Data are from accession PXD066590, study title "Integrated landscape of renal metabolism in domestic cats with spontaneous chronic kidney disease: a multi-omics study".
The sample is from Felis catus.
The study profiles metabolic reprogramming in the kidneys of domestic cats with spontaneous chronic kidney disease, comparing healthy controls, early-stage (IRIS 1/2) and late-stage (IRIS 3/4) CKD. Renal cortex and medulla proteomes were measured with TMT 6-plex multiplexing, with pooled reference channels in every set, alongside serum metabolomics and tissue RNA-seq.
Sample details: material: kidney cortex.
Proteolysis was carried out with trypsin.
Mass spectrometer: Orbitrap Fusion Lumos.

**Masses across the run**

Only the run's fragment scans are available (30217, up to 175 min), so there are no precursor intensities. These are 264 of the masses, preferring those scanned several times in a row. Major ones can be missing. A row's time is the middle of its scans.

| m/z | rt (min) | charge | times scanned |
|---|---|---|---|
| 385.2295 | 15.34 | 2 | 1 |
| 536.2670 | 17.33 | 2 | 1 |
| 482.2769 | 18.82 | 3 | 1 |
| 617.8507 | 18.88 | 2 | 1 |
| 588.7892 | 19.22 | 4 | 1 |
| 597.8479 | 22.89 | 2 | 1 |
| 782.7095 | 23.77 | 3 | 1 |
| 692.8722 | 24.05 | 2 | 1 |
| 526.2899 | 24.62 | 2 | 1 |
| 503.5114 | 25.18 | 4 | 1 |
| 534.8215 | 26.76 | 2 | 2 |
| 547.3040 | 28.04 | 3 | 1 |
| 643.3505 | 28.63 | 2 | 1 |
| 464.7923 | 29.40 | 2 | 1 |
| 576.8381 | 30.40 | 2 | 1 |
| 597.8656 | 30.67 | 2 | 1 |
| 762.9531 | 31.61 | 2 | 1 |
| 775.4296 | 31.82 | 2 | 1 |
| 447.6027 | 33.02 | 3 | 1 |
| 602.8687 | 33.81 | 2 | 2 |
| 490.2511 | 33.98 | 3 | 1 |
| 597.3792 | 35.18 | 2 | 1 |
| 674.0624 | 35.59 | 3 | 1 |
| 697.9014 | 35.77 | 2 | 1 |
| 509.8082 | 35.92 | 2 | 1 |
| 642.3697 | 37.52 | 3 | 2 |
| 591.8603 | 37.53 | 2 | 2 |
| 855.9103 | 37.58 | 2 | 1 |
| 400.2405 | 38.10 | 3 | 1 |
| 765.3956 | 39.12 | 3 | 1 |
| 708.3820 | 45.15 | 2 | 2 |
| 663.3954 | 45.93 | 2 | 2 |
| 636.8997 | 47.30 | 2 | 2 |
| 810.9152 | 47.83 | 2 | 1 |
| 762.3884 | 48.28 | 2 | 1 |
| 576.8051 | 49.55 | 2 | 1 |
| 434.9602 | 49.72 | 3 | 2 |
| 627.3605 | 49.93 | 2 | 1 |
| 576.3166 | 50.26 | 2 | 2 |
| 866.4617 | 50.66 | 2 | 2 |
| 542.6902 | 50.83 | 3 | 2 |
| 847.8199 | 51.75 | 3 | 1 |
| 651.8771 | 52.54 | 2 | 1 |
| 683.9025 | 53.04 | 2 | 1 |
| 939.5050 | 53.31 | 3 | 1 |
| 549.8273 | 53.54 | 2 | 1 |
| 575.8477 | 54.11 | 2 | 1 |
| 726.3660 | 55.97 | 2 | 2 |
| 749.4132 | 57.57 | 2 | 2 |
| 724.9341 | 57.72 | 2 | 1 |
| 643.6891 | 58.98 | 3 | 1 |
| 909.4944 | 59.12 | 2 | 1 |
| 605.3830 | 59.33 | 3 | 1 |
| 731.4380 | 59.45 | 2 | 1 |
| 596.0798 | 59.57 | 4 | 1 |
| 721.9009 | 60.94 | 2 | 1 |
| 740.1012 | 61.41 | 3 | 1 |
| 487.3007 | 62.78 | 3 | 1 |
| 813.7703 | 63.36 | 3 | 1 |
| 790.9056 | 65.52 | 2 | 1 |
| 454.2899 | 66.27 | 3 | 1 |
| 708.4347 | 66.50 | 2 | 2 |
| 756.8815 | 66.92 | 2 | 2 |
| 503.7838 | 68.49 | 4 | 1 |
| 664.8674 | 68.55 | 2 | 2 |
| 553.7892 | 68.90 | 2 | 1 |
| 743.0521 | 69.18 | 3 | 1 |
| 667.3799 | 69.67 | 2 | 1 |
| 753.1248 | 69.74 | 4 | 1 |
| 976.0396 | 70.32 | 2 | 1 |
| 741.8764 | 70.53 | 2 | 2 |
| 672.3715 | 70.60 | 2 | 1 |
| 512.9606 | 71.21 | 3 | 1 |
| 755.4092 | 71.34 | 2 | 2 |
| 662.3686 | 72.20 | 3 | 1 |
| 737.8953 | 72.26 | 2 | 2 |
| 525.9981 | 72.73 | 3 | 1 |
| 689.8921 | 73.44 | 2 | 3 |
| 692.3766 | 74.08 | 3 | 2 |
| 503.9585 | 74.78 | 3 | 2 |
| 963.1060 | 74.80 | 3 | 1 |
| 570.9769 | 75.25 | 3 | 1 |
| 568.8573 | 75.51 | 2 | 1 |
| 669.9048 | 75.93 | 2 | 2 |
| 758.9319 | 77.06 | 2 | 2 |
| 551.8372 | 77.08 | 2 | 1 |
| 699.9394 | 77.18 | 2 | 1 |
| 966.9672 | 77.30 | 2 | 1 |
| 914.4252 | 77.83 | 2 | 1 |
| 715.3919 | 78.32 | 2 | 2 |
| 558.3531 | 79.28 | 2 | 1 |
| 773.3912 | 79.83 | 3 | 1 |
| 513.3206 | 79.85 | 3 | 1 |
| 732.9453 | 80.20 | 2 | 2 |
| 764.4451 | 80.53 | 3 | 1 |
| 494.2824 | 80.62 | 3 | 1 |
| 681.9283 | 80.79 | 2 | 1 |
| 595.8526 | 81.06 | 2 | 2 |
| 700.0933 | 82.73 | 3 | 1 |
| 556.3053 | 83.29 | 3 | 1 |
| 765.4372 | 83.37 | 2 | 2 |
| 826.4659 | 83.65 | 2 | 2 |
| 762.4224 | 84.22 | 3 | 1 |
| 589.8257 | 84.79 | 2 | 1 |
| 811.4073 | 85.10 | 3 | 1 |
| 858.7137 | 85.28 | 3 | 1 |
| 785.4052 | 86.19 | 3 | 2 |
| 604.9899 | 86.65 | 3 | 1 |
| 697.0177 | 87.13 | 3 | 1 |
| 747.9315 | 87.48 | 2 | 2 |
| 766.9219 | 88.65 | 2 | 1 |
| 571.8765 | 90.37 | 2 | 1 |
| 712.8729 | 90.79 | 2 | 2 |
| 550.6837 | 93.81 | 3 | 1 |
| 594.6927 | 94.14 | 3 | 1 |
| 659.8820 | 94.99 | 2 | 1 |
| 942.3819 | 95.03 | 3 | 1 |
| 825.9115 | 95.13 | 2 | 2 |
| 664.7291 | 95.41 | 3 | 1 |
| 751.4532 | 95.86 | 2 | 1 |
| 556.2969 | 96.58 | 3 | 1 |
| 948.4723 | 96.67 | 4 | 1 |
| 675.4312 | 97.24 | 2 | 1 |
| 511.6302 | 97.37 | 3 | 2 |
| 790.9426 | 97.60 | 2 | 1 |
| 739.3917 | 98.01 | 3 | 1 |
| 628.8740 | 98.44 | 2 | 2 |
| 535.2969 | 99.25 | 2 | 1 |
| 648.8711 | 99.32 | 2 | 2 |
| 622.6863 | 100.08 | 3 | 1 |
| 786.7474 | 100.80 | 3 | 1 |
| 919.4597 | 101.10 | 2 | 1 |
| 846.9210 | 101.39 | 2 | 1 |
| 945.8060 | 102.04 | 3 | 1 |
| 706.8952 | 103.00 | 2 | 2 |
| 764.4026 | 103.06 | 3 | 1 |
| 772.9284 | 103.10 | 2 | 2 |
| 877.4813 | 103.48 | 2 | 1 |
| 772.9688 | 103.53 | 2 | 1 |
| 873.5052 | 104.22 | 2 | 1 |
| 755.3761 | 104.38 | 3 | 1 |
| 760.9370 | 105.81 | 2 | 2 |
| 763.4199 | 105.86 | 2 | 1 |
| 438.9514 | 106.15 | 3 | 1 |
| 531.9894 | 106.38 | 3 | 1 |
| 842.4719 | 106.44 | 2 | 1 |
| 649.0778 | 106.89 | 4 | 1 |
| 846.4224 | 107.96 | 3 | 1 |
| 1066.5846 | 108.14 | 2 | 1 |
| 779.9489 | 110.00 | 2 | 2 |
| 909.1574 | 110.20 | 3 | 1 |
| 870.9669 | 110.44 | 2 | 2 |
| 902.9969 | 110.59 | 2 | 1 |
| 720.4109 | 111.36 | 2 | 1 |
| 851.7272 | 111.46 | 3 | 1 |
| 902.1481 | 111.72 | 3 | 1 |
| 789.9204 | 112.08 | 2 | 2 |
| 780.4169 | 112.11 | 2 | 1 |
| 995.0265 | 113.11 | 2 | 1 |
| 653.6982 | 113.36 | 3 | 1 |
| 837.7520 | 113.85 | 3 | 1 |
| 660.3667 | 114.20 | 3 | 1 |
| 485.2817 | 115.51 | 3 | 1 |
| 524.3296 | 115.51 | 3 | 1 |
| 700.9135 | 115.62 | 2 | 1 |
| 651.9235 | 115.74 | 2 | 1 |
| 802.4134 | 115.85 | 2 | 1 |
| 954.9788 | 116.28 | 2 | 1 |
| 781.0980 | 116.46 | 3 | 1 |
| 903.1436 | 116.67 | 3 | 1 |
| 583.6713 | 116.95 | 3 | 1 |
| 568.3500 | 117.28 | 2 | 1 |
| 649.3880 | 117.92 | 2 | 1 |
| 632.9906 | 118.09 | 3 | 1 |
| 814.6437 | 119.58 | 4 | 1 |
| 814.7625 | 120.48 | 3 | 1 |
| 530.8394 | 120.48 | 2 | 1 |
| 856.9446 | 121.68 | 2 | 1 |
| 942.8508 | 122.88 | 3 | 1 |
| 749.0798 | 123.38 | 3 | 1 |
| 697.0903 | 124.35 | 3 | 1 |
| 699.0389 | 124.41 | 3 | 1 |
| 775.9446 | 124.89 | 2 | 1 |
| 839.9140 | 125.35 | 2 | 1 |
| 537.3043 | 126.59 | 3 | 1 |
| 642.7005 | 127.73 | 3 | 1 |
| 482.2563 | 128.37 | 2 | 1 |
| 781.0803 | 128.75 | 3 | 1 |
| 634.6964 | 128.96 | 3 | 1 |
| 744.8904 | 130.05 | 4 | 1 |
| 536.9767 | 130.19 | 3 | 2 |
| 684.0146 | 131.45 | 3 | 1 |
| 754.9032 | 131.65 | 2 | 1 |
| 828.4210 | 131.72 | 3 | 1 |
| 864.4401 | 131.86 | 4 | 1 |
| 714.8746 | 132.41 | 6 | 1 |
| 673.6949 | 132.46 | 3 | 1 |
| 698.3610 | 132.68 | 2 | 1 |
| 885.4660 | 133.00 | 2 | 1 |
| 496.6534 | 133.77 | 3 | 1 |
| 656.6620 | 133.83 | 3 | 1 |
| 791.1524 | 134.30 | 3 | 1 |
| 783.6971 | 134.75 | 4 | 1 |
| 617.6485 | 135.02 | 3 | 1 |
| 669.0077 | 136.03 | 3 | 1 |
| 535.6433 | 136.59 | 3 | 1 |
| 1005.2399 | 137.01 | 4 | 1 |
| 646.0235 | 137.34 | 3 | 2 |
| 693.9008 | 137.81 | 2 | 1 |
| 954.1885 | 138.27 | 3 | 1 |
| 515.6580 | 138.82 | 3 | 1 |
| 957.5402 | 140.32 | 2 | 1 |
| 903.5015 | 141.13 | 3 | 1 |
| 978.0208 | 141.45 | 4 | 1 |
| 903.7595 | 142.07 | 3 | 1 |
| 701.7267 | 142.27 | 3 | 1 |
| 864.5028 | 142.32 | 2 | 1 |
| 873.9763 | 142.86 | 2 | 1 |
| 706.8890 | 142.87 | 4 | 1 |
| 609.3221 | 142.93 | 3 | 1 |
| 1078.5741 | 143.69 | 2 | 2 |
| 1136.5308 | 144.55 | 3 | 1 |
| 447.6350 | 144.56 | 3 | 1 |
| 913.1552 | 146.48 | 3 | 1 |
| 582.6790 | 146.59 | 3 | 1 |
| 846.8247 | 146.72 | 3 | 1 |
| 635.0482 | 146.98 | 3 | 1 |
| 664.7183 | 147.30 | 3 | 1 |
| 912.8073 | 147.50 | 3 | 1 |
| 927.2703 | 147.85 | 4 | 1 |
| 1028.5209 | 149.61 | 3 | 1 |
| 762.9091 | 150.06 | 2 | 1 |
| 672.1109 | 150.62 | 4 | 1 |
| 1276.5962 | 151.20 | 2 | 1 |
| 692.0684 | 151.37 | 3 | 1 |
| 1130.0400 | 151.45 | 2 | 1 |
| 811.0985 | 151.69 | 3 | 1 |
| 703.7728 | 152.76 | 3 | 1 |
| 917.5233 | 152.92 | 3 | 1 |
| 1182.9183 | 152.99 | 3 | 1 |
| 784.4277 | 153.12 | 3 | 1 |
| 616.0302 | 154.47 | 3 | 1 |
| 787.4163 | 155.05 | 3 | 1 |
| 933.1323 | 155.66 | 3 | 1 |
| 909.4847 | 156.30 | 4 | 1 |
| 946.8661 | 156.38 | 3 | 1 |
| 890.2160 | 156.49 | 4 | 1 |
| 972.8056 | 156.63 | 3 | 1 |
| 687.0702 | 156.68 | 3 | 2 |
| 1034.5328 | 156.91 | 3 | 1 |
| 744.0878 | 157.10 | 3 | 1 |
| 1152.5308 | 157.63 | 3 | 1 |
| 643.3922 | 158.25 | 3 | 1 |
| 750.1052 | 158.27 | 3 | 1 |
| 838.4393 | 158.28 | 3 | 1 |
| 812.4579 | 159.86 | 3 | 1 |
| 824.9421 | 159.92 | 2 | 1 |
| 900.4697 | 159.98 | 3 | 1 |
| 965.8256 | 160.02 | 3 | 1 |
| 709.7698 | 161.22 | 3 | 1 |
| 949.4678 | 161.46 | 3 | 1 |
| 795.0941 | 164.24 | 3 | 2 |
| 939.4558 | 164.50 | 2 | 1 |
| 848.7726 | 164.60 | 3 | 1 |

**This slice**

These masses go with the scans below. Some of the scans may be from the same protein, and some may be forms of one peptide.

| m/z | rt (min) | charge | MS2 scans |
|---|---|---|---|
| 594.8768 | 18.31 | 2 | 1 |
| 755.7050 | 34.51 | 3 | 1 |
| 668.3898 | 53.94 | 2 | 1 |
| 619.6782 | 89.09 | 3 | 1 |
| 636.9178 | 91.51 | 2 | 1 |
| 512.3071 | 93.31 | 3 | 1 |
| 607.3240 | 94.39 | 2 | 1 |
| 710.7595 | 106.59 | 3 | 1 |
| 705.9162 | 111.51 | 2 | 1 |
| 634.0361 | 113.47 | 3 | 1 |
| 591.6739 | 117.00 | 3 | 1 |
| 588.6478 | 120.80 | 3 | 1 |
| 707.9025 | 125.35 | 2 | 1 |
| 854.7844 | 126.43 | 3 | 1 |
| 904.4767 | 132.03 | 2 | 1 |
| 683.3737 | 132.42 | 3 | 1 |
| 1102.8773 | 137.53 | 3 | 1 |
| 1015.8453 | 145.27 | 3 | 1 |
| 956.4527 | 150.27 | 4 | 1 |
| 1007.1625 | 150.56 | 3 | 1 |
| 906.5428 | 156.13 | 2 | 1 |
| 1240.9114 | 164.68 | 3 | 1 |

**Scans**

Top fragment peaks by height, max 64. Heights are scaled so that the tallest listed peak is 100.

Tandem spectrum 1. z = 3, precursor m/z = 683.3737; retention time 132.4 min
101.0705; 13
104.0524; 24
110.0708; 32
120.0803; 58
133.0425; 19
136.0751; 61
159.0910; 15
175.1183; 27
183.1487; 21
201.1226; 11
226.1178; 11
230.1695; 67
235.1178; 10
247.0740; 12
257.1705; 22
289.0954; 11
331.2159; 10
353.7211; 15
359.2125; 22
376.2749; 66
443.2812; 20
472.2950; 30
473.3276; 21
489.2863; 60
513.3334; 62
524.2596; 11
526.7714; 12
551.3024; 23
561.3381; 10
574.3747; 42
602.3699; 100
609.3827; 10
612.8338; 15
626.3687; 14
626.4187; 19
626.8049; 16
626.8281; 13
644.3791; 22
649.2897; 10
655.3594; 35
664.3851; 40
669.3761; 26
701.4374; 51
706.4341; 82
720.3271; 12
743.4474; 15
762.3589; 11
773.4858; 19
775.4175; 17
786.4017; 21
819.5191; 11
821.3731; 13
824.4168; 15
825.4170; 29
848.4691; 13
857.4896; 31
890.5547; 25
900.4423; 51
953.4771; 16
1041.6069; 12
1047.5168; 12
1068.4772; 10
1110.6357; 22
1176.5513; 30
Interpreted peaks: 230.1695 intact tag; 376.2749 y1; 513.3334 y2; 120.0803 F immonium; 900.4423 b6; 655.3594 b4; 110.0708 H immonium; 1176.5513 b8; 104.0524 M immonium; 257.1705 y2(2+); 786.4017 b5; 443.2812 b2; 773.4858 y4; 626.4187 y3; 1047.5168 b7
Shortlist:
1. (+229.16)-VNPDMNFEVFIHK(+229.16) (prob. 99%)

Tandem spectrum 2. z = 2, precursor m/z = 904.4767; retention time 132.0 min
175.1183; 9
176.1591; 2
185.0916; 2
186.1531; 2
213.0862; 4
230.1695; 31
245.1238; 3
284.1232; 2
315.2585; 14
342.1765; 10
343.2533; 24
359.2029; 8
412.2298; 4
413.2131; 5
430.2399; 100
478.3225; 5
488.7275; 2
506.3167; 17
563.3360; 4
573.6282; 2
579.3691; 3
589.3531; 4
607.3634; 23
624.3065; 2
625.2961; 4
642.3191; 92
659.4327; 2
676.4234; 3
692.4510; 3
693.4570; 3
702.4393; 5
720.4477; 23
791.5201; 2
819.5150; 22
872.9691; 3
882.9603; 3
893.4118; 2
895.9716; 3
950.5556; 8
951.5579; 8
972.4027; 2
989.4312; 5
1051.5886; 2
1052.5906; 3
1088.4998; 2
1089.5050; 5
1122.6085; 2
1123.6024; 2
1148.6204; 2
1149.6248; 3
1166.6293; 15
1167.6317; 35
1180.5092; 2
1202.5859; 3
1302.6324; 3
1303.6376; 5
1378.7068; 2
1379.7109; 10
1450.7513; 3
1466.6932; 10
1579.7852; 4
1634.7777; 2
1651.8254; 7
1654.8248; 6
Interpreted peaks: 430.2399 y4; 642.3191 y6; 230.1695 intact tag; 343.2533 b1; 720.4477 b4; 607.3634 b3; 819.5150 b5; 506.3167 b2; 1166.6293 b8; 315.2585 a1; 342.1765 y3-NH3; 175.1183 y1; 951.5579 b6 M+1; 950.5556 b6; 359.2029 y3; 702.4393 b4-H2O; 989.4312 y9; 478.3225 a2; 413.2131 y4-NH3; 625.2961 y6-NH3; 412.2298 y4-H2O; 213.0862 DP internal; 589.3531 b3-H2O; 245.1238 y2-NH3; 1302.6324 y12; 692.4510 a4; 579.3691 a3; 185.0916 PS internal; 1378.7068 b10; 624.3065 y6-H2O; 791.5201 a5; 1088.4998 y10; 1148.6204 b8-H2O; 972.4027 y9-NH3; 284.1232 PDA internal
Shortlist:
1. (+229.16)-LYTLVMTDPDAPSR (prob. 99%)

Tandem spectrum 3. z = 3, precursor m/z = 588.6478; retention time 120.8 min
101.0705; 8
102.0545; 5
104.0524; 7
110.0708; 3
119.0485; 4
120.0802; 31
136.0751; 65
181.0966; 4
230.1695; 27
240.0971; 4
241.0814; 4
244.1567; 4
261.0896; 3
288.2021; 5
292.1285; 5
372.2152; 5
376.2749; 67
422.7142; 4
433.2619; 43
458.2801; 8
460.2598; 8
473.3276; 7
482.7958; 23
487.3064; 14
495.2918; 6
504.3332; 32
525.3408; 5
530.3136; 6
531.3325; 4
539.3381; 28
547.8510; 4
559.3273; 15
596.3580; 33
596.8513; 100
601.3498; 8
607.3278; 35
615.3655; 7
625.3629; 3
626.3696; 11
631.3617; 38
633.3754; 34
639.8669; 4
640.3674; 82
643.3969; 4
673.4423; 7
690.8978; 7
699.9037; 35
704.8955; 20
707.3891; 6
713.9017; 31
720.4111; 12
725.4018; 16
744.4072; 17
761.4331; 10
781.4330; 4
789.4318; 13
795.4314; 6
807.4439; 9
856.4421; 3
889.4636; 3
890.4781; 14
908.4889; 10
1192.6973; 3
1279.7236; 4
Interpreted peaks: 376.2749 y1; 136.0751 Y immonium; 607.3278 b3; 596.3580 y3; 120.0802 F immonium; 539.3381 y2; 230.1695 intact tag; 725.4018 y4; 890.4781 b6-H2O; 789.4318 b5-H2O; 720.4111 b4; 908.4889 b6; 807.4439 b5; 460.2598 b2; 104.0524 M immonium; 707.3891 y4-H2O; 102.0545 E immonium; 856.4421 y5
Shortlist:
1. (+229.16)-TEFISTMEGYK(+229.16) (prob. 99%)

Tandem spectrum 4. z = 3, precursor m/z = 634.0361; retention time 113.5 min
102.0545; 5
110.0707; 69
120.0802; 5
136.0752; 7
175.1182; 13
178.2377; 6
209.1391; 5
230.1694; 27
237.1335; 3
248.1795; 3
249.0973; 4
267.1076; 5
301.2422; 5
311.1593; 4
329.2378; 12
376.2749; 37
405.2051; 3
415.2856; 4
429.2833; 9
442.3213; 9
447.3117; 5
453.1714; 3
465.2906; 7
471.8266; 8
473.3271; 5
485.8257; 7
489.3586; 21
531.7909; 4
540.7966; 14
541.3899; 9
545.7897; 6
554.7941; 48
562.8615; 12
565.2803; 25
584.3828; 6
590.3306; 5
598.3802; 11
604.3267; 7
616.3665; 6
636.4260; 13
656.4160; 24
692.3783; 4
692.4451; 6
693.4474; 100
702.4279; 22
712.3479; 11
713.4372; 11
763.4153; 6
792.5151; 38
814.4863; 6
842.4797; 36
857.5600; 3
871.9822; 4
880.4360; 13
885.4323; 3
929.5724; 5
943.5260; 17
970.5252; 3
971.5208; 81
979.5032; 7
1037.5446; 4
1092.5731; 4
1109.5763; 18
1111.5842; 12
Interpreted peaks: 693.4474 y4; 971.5208 b7; 110.0707 H immonium; 554.7941 b8(2+); 792.5151 y5; 376.2749 y1; 842.4797 b6; 230.1694 intact tag; 656.4160 b4; 489.3586 y2; 943.5260 a7; 636.4260 y3; 329.2378 b1; 713.4372 b5; 541.3899 b3; 442.3213 b2; 465.2906 y6(2+); 604.3267 b9(2+); 545.7897 b8-H2O(2+); 814.4863 a6; 102.0545 E immonium; 301.2422 a1; 267.1076 EH internal; 209.1391 HV-CO internal; 120.0802 F immonium; 929.5724 y6; 249.0973 EH-H2O internal; 237.1335 HV internal; 453.1714 GEEH internal
Shortlist:
1. (+229.16)-VLVDGEEHVGFLK(+229.16) (prob. 99%)
Looks chimeric with: (+229.16)-GYDFPAVLR (2+), giving 175.1182 y1; 565.2803 b3; 702.4279 y6; 712.3479 b4; 880.4360 b6; 979.5032 b7

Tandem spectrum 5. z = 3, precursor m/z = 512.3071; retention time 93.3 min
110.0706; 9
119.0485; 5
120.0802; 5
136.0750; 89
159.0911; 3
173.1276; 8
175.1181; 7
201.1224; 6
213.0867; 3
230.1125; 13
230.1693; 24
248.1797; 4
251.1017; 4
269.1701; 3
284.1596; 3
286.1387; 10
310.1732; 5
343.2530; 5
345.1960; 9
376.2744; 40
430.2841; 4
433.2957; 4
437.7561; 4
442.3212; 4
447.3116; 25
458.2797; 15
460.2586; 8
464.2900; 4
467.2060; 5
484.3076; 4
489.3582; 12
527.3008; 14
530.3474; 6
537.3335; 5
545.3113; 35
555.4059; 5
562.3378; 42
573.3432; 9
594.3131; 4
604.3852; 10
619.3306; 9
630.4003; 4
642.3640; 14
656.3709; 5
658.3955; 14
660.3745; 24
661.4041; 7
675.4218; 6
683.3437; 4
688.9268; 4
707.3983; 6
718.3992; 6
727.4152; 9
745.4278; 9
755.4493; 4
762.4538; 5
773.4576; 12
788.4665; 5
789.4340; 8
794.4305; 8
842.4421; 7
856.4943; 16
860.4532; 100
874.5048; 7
Interpreted peaks: 562.3378 y3; 376.2744 y1; 545.3113 y3-NH3; 447.3116 y2; 660.3745 b4; 230.1693 intact tag; 856.4943 b6-H2O; 642.3640 b4-H2O; 773.4576 b5; 286.1387 VDA internal; 745.4278 y5-NH3; 573.3432 b3; 460.2586 b2; 661.4041 y4; 874.5048 b6; 762.4538 y5; 430.2841 y2-NH3; 755.4493 b5-H2O
Shortlist:
1. (+229.16)-ETLSLTVDAK(+229.16) (prob. 99%)

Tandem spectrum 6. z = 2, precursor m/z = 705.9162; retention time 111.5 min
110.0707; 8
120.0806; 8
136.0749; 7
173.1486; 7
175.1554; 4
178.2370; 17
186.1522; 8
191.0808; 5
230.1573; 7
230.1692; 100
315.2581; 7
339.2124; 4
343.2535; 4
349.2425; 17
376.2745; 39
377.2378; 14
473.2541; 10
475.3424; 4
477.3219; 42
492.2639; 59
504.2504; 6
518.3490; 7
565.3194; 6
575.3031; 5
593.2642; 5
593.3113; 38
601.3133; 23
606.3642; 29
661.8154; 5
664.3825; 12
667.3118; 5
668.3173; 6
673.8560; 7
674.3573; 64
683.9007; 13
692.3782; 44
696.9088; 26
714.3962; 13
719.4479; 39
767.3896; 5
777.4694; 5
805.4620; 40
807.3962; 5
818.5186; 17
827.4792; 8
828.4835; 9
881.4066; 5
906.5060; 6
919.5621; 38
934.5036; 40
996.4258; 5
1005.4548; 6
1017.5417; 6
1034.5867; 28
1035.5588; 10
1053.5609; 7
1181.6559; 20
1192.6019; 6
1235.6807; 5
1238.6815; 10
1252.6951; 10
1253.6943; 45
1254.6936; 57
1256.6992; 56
Interpreted peaks: 230.1692 intact tag; 492.2639 b2; 692.3782 b4; 477.3219 y2; 805.4620 b5; 934.5036 b6; 376.2745 y1; 719.4479 y4; 919.5621 y6; 593.3113 b3; 606.3642 y3; 1034.5867 y7; 696.9088 precursor-H2O(2+); 349.2425 a1; 818.5186 y5; 377.2378 b1; 664.3825 a4; 1035.5588 b7; 120.0806 F immonium; 565.3194 a3; 1017.5417 b7-H2O; 906.5060 a6; 575.3031 b3-H2O; 777.4694 a5
Shortlist:
1. (+229.16)-FDTVLETK(+229.16) (prob. 99%)
Looks chimeric with: (+229.16)-AGDQIIC(+57.02)MDDVYGGTNR (3+), giving 473.2541 b3; 504.2504 y5; 601.3133 b4; 667.3118 y6; 714.3962 b5; 827.4792 b6; 881.4066 y8

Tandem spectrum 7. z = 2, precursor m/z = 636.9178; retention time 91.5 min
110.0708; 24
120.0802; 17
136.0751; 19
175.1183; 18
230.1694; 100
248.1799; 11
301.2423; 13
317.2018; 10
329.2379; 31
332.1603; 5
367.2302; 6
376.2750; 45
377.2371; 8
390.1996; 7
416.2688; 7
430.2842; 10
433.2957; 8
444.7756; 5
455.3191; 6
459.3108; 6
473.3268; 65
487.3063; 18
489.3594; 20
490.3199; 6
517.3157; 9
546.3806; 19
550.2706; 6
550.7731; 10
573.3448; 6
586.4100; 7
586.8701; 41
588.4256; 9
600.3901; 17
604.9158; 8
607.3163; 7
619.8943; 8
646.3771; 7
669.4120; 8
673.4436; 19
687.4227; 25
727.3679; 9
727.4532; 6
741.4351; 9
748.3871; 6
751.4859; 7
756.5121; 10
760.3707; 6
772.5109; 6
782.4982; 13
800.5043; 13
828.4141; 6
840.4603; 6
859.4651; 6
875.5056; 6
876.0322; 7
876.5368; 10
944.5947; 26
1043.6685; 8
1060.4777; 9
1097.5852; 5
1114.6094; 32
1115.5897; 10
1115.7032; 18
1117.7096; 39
Interpreted peaks: 230.1694 intact tag; 473.3268 y2; 376.2750 y1; 329.2379 b1; 944.5947 y7; 687.4227 b5; 673.4436 y4; 487.3063 b3; 600.3901 b4; 301.2423 a1; 782.4982 b6-H2O; 800.5043 b6; 669.4120 b5-H2O; 416.2688 b2; 586.4100 y3; 459.3108 a3; 455.3191 y2-H2O; 772.5109 a6
Shortlist:
1. (+229.16)-VSAISLPK(+229.16) (prob. 99%)

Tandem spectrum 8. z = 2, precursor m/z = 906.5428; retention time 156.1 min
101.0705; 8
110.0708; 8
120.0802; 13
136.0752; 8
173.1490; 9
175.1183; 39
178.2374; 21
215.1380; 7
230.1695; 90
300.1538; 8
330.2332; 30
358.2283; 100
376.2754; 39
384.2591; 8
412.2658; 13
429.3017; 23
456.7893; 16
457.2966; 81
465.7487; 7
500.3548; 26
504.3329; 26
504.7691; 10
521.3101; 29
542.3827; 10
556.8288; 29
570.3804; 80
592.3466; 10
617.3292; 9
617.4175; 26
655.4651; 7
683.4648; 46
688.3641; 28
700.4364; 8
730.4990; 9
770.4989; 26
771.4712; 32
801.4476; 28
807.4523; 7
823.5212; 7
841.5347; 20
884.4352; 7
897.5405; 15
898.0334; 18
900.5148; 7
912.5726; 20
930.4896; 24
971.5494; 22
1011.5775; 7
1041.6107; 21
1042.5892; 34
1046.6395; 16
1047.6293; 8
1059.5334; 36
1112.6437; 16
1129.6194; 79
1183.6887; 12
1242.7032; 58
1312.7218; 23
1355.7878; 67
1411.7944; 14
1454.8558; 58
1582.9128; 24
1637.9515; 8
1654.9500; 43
Interpreted peaks: 358.2283 b1; 230.1695 intact tag; 457.2966 b2; 570.3804 b3; 1129.6194 y11; 1355.7878 y13; 1242.7032 y12; 1454.8558 y14; 683.4648 b4; 175.1183 y1; 1042.5892 y10; 771.4712 y7; 330.2332 a1; 500.3548 y4; 770.4989 b5; 429.3017 a2; 1312.7218 b11; 971.5494 y9; 1041.6107 b8; 841.5347 b6; 912.5726 b7; 898.0334 precursor-NH3(2+); 1112.6437 b9; 897.5405 precursor-H2O(2+); 1411.7944 b12; 1183.6887 b10; 542.3827 a3; 384.2591 y3-NH3; 700.4364 y6; 300.1538 AEV internal; 1637.9515 b14; 101.0705 Q immonium; 823.5212 b6-H2O; 655.4651 a4; 900.5148 y8
Shortlist:
1. (+229.16)-QVLLSAAEAAEVILR (prob. 99%)

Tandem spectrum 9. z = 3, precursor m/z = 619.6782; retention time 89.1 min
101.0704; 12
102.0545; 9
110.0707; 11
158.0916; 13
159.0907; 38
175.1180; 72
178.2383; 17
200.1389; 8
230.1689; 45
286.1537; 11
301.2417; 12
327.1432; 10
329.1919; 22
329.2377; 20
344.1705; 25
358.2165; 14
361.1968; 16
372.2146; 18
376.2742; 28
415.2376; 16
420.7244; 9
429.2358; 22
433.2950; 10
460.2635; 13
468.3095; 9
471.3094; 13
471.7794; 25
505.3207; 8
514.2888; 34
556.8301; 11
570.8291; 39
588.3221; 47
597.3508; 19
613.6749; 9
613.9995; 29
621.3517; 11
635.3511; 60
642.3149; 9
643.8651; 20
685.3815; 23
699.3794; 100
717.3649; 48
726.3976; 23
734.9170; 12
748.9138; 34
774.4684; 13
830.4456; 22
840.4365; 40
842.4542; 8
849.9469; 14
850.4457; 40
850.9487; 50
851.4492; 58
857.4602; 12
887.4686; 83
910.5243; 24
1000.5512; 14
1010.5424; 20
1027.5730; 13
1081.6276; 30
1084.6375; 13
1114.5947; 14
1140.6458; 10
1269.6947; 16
Interpreted peaks: 699.3794 b10(2+); 887.4686 y7; 175.1180 y1; 635.3511 b9(2+); 717.3649 y5; 588.3221 y4; 230.1689 intact tag; 840.4365 b5-NH3; 570.8291 b8(2+); 159.0907 W immonium; 514.2888 b7(2+); 748.9138 b11(2+); 613.9995 precursor-NH3(3+); 344.1705 y2-NH3; 726.3976 b4-NH3; 830.4456 y6; 429.2358 b5(2+); 329.2377 b1; 1010.5424 b7-NH3; 597.3508 b3-NH3; 372.2146 b4(2+); 1269.6947 b9; 361.1968 y2; 1114.5947 y9; 1000.5512 y8; 158.0916 y1-NH3; 460.2635 y3; 1027.5730 b7; 857.4602 b5; 301.2417 a1; 101.0704 Q immonium; 286.1537 y4-NH3(2+); 1140.6458 b8; 468.3095 b2-NH3; 102.0545 E immonium; 420.7244 b5-NH3(2+); 613.6749 precursor-H2O(3+)
Shortlist:
1. (+229.16)-VREENLGLEQVWR (prob. 99%)

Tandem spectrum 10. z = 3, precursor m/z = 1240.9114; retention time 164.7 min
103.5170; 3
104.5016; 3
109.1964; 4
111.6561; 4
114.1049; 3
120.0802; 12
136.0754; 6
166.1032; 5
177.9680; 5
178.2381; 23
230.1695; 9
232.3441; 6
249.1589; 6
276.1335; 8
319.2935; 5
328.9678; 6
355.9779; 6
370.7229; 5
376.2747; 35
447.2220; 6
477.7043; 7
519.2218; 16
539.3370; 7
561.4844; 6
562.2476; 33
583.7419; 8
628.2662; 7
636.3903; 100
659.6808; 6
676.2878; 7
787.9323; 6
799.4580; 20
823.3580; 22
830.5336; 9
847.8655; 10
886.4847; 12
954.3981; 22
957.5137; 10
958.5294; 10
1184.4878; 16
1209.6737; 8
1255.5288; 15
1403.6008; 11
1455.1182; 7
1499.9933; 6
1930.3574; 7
Interpreted peaks: 636.3903 y3; 376.2747 y1; 562.2476 b3; 954.3981 b7; 823.3580 b6; 799.4580 y4; 1184.4878 b9; 1255.5288 b10; 886.4847 y5; 120.0802 F immonium; 957.5137 y6; 230.1695 intact tag; 276.1335 FQ internal; 539.3370 y2; 676.2878 b5; 136.0754 Y immonium; 447.2220 b2
Shortlist:
1. (+229.16)-GC(+57.02)N(+0.98)GGFMTEAFQYIIDNNGIDSEASYPYK(+229.16) (prob. 90%)

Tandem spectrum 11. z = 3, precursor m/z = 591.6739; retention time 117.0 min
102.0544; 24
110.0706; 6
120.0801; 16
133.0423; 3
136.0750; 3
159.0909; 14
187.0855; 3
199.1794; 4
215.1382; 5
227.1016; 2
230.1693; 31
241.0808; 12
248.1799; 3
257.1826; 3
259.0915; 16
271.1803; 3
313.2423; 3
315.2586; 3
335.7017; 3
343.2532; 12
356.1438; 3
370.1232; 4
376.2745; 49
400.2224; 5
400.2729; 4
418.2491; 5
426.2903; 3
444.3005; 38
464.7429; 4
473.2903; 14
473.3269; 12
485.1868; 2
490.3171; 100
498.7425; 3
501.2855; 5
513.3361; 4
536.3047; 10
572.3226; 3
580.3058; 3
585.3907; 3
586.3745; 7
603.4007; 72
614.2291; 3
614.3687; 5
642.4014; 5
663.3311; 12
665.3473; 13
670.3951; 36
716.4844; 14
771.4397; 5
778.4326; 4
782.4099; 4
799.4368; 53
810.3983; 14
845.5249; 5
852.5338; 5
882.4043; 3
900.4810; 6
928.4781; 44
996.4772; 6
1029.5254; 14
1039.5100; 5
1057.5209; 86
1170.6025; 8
Interpreted peaks: 490.3171 y2; 1057.5209 b7; 603.4007 y3; 799.4368 b5; 376.2745 y1; 928.4781 b6; 444.3005 b2; 670.3951 b4; 230.1693 intact tag; 102.0544 E immonium; 259.0915 EE internal; 473.2903 y2-NH3; 716.4844 y4; 1029.5254 a7; 241.0808 EE-H2O internal; 343.2532 b1; 1170.6025 b8; 586.3745 y3-NH3; 900.4810 a6; 845.5249 y5; 1039.5100 b7-H2O; 771.4397 a5; 642.4014 a4; 614.2291 PEEEE internal; 315.2586 a1; 585.3907 y3-H2O; 356.1438 PEE internal; 426.2903 b2-H2O; 227.1016 PE internal; 485.1868 PEEE internal
Shortlist:
1. (+229.16)-LTPEEEEILNK(+229.16) (prob. 99%)

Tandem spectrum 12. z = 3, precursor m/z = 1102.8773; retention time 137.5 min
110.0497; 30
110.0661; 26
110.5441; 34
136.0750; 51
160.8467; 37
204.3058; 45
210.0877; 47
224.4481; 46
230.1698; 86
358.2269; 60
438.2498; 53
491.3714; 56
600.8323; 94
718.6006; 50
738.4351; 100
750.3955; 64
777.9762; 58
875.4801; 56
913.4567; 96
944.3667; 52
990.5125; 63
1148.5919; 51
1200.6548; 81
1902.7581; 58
Interpreted peaks: 738.4351 y4; 913.4567 b6; 600.8323 y8(2+); 230.1698 intact tag; 1200.6548 y8; 750.3955 b5; 990.5125 y6; 358.2269 b1; 875.4801 y5; 438.2498 y5(2+); 136.0750 Y immonium
Shortlist:
1. (+229.16)-QATYGYYLGNPEEFQDPLDHNTFK(+229.16) as its M+1 isotope (prob. 90%)

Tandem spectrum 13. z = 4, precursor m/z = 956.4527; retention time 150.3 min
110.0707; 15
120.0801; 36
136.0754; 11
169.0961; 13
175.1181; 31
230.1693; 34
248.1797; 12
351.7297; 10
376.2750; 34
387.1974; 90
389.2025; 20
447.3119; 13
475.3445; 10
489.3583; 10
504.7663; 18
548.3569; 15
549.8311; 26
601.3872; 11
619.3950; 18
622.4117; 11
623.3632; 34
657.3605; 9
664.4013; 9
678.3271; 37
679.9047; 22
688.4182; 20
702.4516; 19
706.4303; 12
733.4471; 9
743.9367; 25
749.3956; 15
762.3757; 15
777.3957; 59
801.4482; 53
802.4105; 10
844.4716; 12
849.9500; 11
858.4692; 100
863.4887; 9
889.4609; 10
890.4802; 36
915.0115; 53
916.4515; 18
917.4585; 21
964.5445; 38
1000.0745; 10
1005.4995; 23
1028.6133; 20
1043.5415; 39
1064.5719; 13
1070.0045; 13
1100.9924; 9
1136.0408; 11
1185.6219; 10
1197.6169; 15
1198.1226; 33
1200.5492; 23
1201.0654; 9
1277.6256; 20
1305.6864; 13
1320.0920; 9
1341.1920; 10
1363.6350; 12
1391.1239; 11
Interpreted peaks: 387.1974 y3; 777.3957 b5; 1043.5415 y9; 678.3271 b4; 890.4802 b6; 120.0801 F immonium; 230.1693 intact tag; 175.1181 y1; 1005.4995 b7; 1277.6256 b11; 749.3956 a5; 762.3757 y6; 1185.6219 y11; 657.3605 PALFLD internal
Shortlist:
1. (+229.16)-DGEFVLDSGAGFGAADAGRDPDC(+57.02)GAAAPALFLDPDR (prob. 90%)

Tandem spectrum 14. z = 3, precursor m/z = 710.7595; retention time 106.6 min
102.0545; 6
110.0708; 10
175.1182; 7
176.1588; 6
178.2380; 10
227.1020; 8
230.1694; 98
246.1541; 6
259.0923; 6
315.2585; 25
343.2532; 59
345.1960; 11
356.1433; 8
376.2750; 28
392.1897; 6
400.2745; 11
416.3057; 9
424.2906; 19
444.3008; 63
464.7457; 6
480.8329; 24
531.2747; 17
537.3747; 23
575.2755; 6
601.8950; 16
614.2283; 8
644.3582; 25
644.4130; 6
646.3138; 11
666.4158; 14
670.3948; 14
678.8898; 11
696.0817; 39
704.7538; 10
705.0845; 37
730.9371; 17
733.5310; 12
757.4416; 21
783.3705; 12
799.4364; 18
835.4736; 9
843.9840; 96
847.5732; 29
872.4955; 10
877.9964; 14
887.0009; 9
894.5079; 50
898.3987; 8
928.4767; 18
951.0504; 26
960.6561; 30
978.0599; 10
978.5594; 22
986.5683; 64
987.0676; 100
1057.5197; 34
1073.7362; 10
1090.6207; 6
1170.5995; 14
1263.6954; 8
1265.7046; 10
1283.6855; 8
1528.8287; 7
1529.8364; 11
Compared with scan 11, the neutral mass is about 357.26 Da heavier. Recurring here: that scan's b1, b2, b4, b5, b6, b7, b8 and y1. Shifted by that mass: scan 11's y2 to 847.5732 (y3 here), y3 to 960.6561 (y4 here), y4 to 1073.7362 (y5 here).
Interpreted peaks: 230.1694 intact tag; 843.9840 y10(2+); 444.3008 b2; 343.2532 b1; 894.5079 y11(2+); 705.0845 precursor-NH3(3+); 1057.5197 b7; 960.6561 y4; 847.5732 y3; 376.2750 y1; 315.2585 a1; 480.8329 y4(2+); 537.3747 y5(2+); 424.2906 y3(2+); 928.4767 b6; 799.4364 b5; 730.9371 y8(2+); 601.8950 y6(2+); 670.3948 b4; 666.4158 y7(2+); 1170.5995 b8; 877.9964 b11(2+); 733.5310 y2; 1073.7362 y5; 704.7538 precursor-H2O(3+); 835.4736 y10-NH3(2+); 416.3057 a2; 227.1020 PE internal; 356.1433 PEE internal; 614.2283 PEEEE internal; 1283.6855 b9; 102.0545 E immonium; 259.0923 EE internal
Shortlist:
1. (+229.16)-LTPEEEEILNK(+229.16)K(+229.16) (prob. 99%)

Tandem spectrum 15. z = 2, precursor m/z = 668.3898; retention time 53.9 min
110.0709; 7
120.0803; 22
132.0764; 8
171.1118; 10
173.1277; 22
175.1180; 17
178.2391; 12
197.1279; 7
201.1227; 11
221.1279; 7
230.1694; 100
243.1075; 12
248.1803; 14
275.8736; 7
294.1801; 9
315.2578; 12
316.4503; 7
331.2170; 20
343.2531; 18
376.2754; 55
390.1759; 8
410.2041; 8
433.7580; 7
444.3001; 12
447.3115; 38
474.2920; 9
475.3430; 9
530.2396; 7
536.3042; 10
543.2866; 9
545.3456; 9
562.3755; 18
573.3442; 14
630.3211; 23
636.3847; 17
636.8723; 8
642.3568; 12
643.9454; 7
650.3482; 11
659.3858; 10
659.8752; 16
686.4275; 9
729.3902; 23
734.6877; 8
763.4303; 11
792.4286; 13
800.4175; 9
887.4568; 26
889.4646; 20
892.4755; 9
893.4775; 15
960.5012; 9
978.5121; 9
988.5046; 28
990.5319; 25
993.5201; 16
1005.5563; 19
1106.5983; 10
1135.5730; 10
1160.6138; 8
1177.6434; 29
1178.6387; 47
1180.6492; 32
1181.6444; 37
Interpreted peaks: 230.1694 intact tag; 376.2754 y1; 331.2170 b1; 1005.5563 y6; 659.8752 precursor-NH3(2+); 573.3442 b3; 444.3001 b2; 650.3482 y3; 763.4303 y4; 536.3042 y2; 659.3858 precursor-H2O(2+); 686.4275 b4; 892.4755 y5; 960.5012 b6; 545.3456 a3
Shortlist:
1. (+229.16)-TLELNC(+57.02)K(+229.16) (prob. 99%)

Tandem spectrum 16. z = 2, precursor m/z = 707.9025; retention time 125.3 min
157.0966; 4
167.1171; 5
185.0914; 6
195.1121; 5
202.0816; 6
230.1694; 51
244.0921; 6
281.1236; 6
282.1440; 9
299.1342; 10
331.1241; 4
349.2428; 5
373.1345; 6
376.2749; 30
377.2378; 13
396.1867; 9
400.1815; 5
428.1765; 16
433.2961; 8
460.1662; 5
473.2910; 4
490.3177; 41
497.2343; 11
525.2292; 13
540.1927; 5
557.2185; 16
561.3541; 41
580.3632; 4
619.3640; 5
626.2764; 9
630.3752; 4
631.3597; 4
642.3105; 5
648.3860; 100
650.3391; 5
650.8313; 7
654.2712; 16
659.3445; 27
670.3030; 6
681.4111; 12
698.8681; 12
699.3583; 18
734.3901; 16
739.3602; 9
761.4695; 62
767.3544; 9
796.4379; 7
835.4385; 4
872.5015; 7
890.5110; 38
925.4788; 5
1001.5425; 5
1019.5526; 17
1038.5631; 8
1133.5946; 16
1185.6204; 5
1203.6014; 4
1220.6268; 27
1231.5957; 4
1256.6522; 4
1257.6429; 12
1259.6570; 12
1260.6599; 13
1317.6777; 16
Interpreted peaks: 230.1694 intact tag; 490.3177 b2; 376.2749 y1; 734.3901 b4; 377.2378 b1; 681.4111 y4; 1038.5631 y7; 433.2961 y2; 796.4379 y5; 619.3640 b3; 349.2428 a1; 925.4788 y6; 580.3632 y3; 835.4385 b5
Shortlist:
1. (+229.16)-FLEDTFGK(+229.16) (prob. 99%)

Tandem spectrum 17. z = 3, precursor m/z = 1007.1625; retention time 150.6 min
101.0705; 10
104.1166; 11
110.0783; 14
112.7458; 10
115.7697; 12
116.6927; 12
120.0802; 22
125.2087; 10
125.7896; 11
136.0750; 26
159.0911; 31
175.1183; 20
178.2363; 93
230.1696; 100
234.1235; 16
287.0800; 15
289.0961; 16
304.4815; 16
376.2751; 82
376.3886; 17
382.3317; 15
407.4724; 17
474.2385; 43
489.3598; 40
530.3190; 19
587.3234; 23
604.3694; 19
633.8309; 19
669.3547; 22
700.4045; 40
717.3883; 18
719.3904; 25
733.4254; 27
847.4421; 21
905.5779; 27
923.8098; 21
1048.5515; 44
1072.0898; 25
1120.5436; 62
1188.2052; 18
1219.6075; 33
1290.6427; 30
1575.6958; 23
Interpreted peaks: 230.1696 intact tag; 376.2751 y1; 1120.5436 b8; 1048.5515 y6; 489.3598 y2; 1219.6075 b9; 159.0911 W immonium; 1290.6427 b10; 733.4254 y4; 136.0750 Y immonium; 719.3904 b4; 120.0802 F immonium; 847.4421 b5; 604.3694 b3; 289.0961 AC(+57.02)G internal; 101.0705 Q immonium
Shortlist:
1. (+229.16)-VFQN(+0.98)QTGDVAC(+57.02)GSYTLWEEDLK(+229.16) (prob. 90%)

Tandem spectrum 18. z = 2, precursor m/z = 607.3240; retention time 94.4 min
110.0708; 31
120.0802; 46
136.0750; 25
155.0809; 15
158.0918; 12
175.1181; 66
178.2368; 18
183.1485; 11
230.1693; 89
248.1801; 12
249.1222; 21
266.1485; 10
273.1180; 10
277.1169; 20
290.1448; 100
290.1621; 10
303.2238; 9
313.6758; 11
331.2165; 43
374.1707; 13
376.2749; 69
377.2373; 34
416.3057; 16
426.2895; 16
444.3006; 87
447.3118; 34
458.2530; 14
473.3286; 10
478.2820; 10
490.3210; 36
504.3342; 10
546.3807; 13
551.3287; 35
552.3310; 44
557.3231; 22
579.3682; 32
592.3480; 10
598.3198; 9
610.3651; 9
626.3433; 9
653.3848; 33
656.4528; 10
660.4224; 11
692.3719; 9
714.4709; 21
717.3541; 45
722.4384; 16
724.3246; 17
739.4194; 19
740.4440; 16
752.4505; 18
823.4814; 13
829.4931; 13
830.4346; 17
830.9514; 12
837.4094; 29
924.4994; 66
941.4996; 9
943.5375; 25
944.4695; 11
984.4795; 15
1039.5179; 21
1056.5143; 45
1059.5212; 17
Interpreted peaks: 290.1448 y2; 230.1693 intact tag; 924.4994 b6; 175.1181 y1; 120.0802 F immonium; 490.3210 b2; 377.2373 b1; 653.3848 b3; 837.4094 y7; 136.0750 Y immonium; 1039.5179 b7; 752.4505 b4; 724.3246 y6; 158.0918 y1-NH3; 273.1180 y2-NH3; 598.3198 precursor-H2O(2+)
Shortlist:
1. (+229.16)-FLYVGDDR (prob. 99%)

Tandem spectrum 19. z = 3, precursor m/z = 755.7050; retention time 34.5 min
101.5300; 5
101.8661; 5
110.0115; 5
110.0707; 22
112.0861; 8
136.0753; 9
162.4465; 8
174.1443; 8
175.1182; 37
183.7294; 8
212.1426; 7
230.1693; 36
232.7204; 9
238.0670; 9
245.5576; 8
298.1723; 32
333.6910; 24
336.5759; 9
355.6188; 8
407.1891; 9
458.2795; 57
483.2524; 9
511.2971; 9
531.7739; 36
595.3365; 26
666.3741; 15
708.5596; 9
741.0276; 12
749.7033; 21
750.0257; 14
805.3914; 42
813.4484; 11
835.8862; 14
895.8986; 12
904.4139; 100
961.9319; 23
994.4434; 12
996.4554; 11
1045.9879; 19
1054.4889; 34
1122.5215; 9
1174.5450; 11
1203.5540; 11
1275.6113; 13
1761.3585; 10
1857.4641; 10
Interpreted peaks: 904.4139 y15(2+); 458.2795 b2; 805.3914 y7; 175.1182 y1; 230.1693 intact tag; 531.7739 y9(2+); 298.1723 b3(2+); 595.3365 b3; 333.6910 b4(2+); 961.9319 y16(2+); 110.0707 H immonium; 749.7033 precursor-H2O(3+); 1045.9879 b16(2+); 666.3741 b4; 750.0257 precursor-NH3(3+); 835.8862 y14(2+); 1275.6113 y11-NH3; 895.8986 y15-NH3(2+); 1174.5450 y10-NH3; 1203.5540 b8; 813.4484 b5; 136.0753 Y immonium; 112.0861 R-NH3 immonium
Shortlist:
1. (+229.16)-LDHAFC(+57.02)TETRPYNQGAR (prob. 99%)

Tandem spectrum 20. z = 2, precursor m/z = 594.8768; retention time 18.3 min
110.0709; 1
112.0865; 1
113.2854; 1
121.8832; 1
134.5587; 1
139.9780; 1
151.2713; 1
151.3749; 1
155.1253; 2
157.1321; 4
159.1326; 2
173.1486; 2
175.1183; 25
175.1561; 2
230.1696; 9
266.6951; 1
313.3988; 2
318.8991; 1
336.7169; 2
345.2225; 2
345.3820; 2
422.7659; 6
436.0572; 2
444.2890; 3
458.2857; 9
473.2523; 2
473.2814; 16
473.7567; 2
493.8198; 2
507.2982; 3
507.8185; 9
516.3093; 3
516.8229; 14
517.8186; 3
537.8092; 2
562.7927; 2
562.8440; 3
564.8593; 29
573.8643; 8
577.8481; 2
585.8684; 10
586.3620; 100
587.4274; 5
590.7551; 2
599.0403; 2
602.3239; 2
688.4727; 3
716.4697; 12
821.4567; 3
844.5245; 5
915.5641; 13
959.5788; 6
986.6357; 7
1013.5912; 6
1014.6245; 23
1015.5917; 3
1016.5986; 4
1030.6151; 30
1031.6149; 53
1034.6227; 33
Interpreted peaks: 586.3620 precursor-NH3(2+); 175.1183 y1; 1014.6245 b6; 473.2814 y5; 716.4697 b2; 585.8684 precursor-H2O(2+); 507.8185 b6(2+); 230.1696 intact tag; 986.6357 a6; 422.7659 b4(2+); 844.5245 b4; 587.4274 b1; 688.4727 a2; 602.3239 y6; 345.2225 y3; 112.0865 R-NH3 immonium
Shortlist:
1. (+229.16)-K(+229.16)EAGLGR (prob. 60%)

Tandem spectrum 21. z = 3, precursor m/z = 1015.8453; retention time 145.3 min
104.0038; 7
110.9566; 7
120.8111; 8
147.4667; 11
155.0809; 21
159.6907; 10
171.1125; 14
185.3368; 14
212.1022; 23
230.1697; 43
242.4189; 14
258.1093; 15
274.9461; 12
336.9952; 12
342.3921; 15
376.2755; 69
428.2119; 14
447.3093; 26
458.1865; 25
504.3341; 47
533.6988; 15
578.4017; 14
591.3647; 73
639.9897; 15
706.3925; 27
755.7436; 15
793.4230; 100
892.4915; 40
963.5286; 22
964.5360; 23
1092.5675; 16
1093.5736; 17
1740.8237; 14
Interpreted peaks: no assignments
Shortlist: no reliable match

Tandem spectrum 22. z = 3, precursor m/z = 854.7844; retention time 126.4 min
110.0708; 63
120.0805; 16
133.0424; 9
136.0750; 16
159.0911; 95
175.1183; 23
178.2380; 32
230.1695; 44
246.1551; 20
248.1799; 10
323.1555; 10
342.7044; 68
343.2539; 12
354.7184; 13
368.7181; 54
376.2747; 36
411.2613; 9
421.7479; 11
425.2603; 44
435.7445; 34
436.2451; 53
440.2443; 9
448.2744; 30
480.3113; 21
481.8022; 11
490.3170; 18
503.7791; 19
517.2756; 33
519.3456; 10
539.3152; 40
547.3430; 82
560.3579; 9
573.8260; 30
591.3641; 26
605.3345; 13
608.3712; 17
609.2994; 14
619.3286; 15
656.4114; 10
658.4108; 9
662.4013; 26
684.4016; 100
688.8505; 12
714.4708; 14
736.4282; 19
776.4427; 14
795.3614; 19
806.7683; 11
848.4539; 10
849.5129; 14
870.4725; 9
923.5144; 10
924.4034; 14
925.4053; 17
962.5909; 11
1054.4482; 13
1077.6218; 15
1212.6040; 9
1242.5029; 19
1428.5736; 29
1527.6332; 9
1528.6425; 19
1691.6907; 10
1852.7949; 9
Interpreted peaks: 110.0708 H immonium; 368.7181 b4(2+); 425.2603 b5(2+); 230.1695 intact tag; 539.3152 b7(2+); 376.2747 y1; 591.3641 y3; 662.4013 y4; 480.3113 b2; 736.4282 b4; 490.3170 y2; 608.3712 b3; 120.0805 F immonium; 1077.6218 b7; 619.3286 b8(2+); 776.4427 y5; 849.5129 b5; 343.2539 b1; 481.8022 b6(2+); 962.5909 b6; 923.5144 y6; 133.0424 C(cam) immonium; 1212.6040 y9
Shortlist:
1. (+229.16)-LHQQLLDC(+57.02)LSDSFNATNK(+229.16) (prob. 99%)
Looks chimeric with: (+229.16)-AFVHWYVGEGMEEGEFSEAR (3+), giving 175.1183 y1; 246.1551 y2; 448.2744 b2; 547.3430 b3; 609.2994 y5; 684.4016 b4; 795.3614 y7; 924.4034 y8

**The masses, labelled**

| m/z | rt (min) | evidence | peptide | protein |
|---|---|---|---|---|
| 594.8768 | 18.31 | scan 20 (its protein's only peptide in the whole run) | (+229.16)-K(+229.16)EAGLGR (uncertain) | CCDC171, if the peptide is right (rests on one peptide) |
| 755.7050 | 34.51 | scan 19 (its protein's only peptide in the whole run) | (+229.16)-LDHAFC(+57.02)TETRPYNQGAR | MRI1 (rests on one peptide) |
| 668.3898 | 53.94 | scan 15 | (+229.16)-TLELNC(+57.02)K(+229.16) | HDAC6 |
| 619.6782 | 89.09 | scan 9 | (+229.16)-VREENLGLEQVWR | MAN2B1 |
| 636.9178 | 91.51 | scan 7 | (+229.16)-VSAISLPK(+229.16) | trypsin (A0ABI7Z157) |
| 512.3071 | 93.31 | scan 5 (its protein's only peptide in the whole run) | (+229.16)-ETLSLTVDAK(+229.16) | PPP6R3 (rests on one peptide) |
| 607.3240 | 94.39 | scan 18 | (+229.16)-FLYVGDDR | GDA |
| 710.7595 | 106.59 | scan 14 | (+229.16)-LTPEEEEILNK(+229.16)K(+229.16) | RPS8 |
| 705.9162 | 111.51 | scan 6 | (+229.16)-FDTVLETK(+229.16) | MAN2B1 |
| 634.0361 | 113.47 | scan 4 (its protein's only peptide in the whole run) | (+229.16)-VLVDGEEHVGFLK(+229.16) | EMC7 (rests on one peptide) |
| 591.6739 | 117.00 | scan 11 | (+229.16)-LTPEEEEILNK(+229.16) | RPS8 |
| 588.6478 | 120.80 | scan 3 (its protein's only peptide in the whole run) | (+229.16)-TEFISTMEGYK(+229.16) | GGH (rests on one peptide) |
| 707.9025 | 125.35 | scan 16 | (+229.16)-FLEDTFGK(+229.16) | MAN2B1 |
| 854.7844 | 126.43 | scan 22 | (+229.16)-LHQQLLDC(+57.02)LSDSFNATNK(+229.16) | SMCO3 |
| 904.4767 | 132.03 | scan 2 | (+229.16)-LYTLVMTDPDAPSR | PEBP1 |
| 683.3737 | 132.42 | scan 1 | (+229.16)-VNPDMNFEVFIHK(+229.16) | RRAGC |
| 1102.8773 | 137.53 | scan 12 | (+229.16)-QATYGYYLGNPEEFQDPLDHNTFK(+229.16) as its M+1 isotope | RCN1 |
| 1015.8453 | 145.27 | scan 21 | unknown | - |
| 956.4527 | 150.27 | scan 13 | (+229.16)-DGEFVLDSGAGFGAADAGRDPDC(+57.02)GAAAPALFLDPDR | AMN |
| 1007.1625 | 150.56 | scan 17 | (+229.16)-VFQN(+0.98)QTGDVAC(+57.02)GSYTLWEEDLK(+229.16) | GBA3 |
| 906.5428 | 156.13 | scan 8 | (+229.16)-QVLLSAAEAAEVILR | CCT2 |
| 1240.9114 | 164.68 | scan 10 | (+229.16)-GC(+57.02)N(+0.98)GGFMTEAFQYIIDNNGIDSEASYPYK(+229.16) | CTSS |

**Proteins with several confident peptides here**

- Scans 6, 9 and 16: 3 peptides of Lysosomal alpha-mannosidase (MAN2B1, O46432). These scans cover residues 179-186, 229-241 and 731-738 of its 1007 residues.
- Scans 11 and 14: 2 peptides of 40S ribosomal protein S8 (RPS8, A0ABI7ZRW0). These scans cover residues 129-140 of its 208 residues.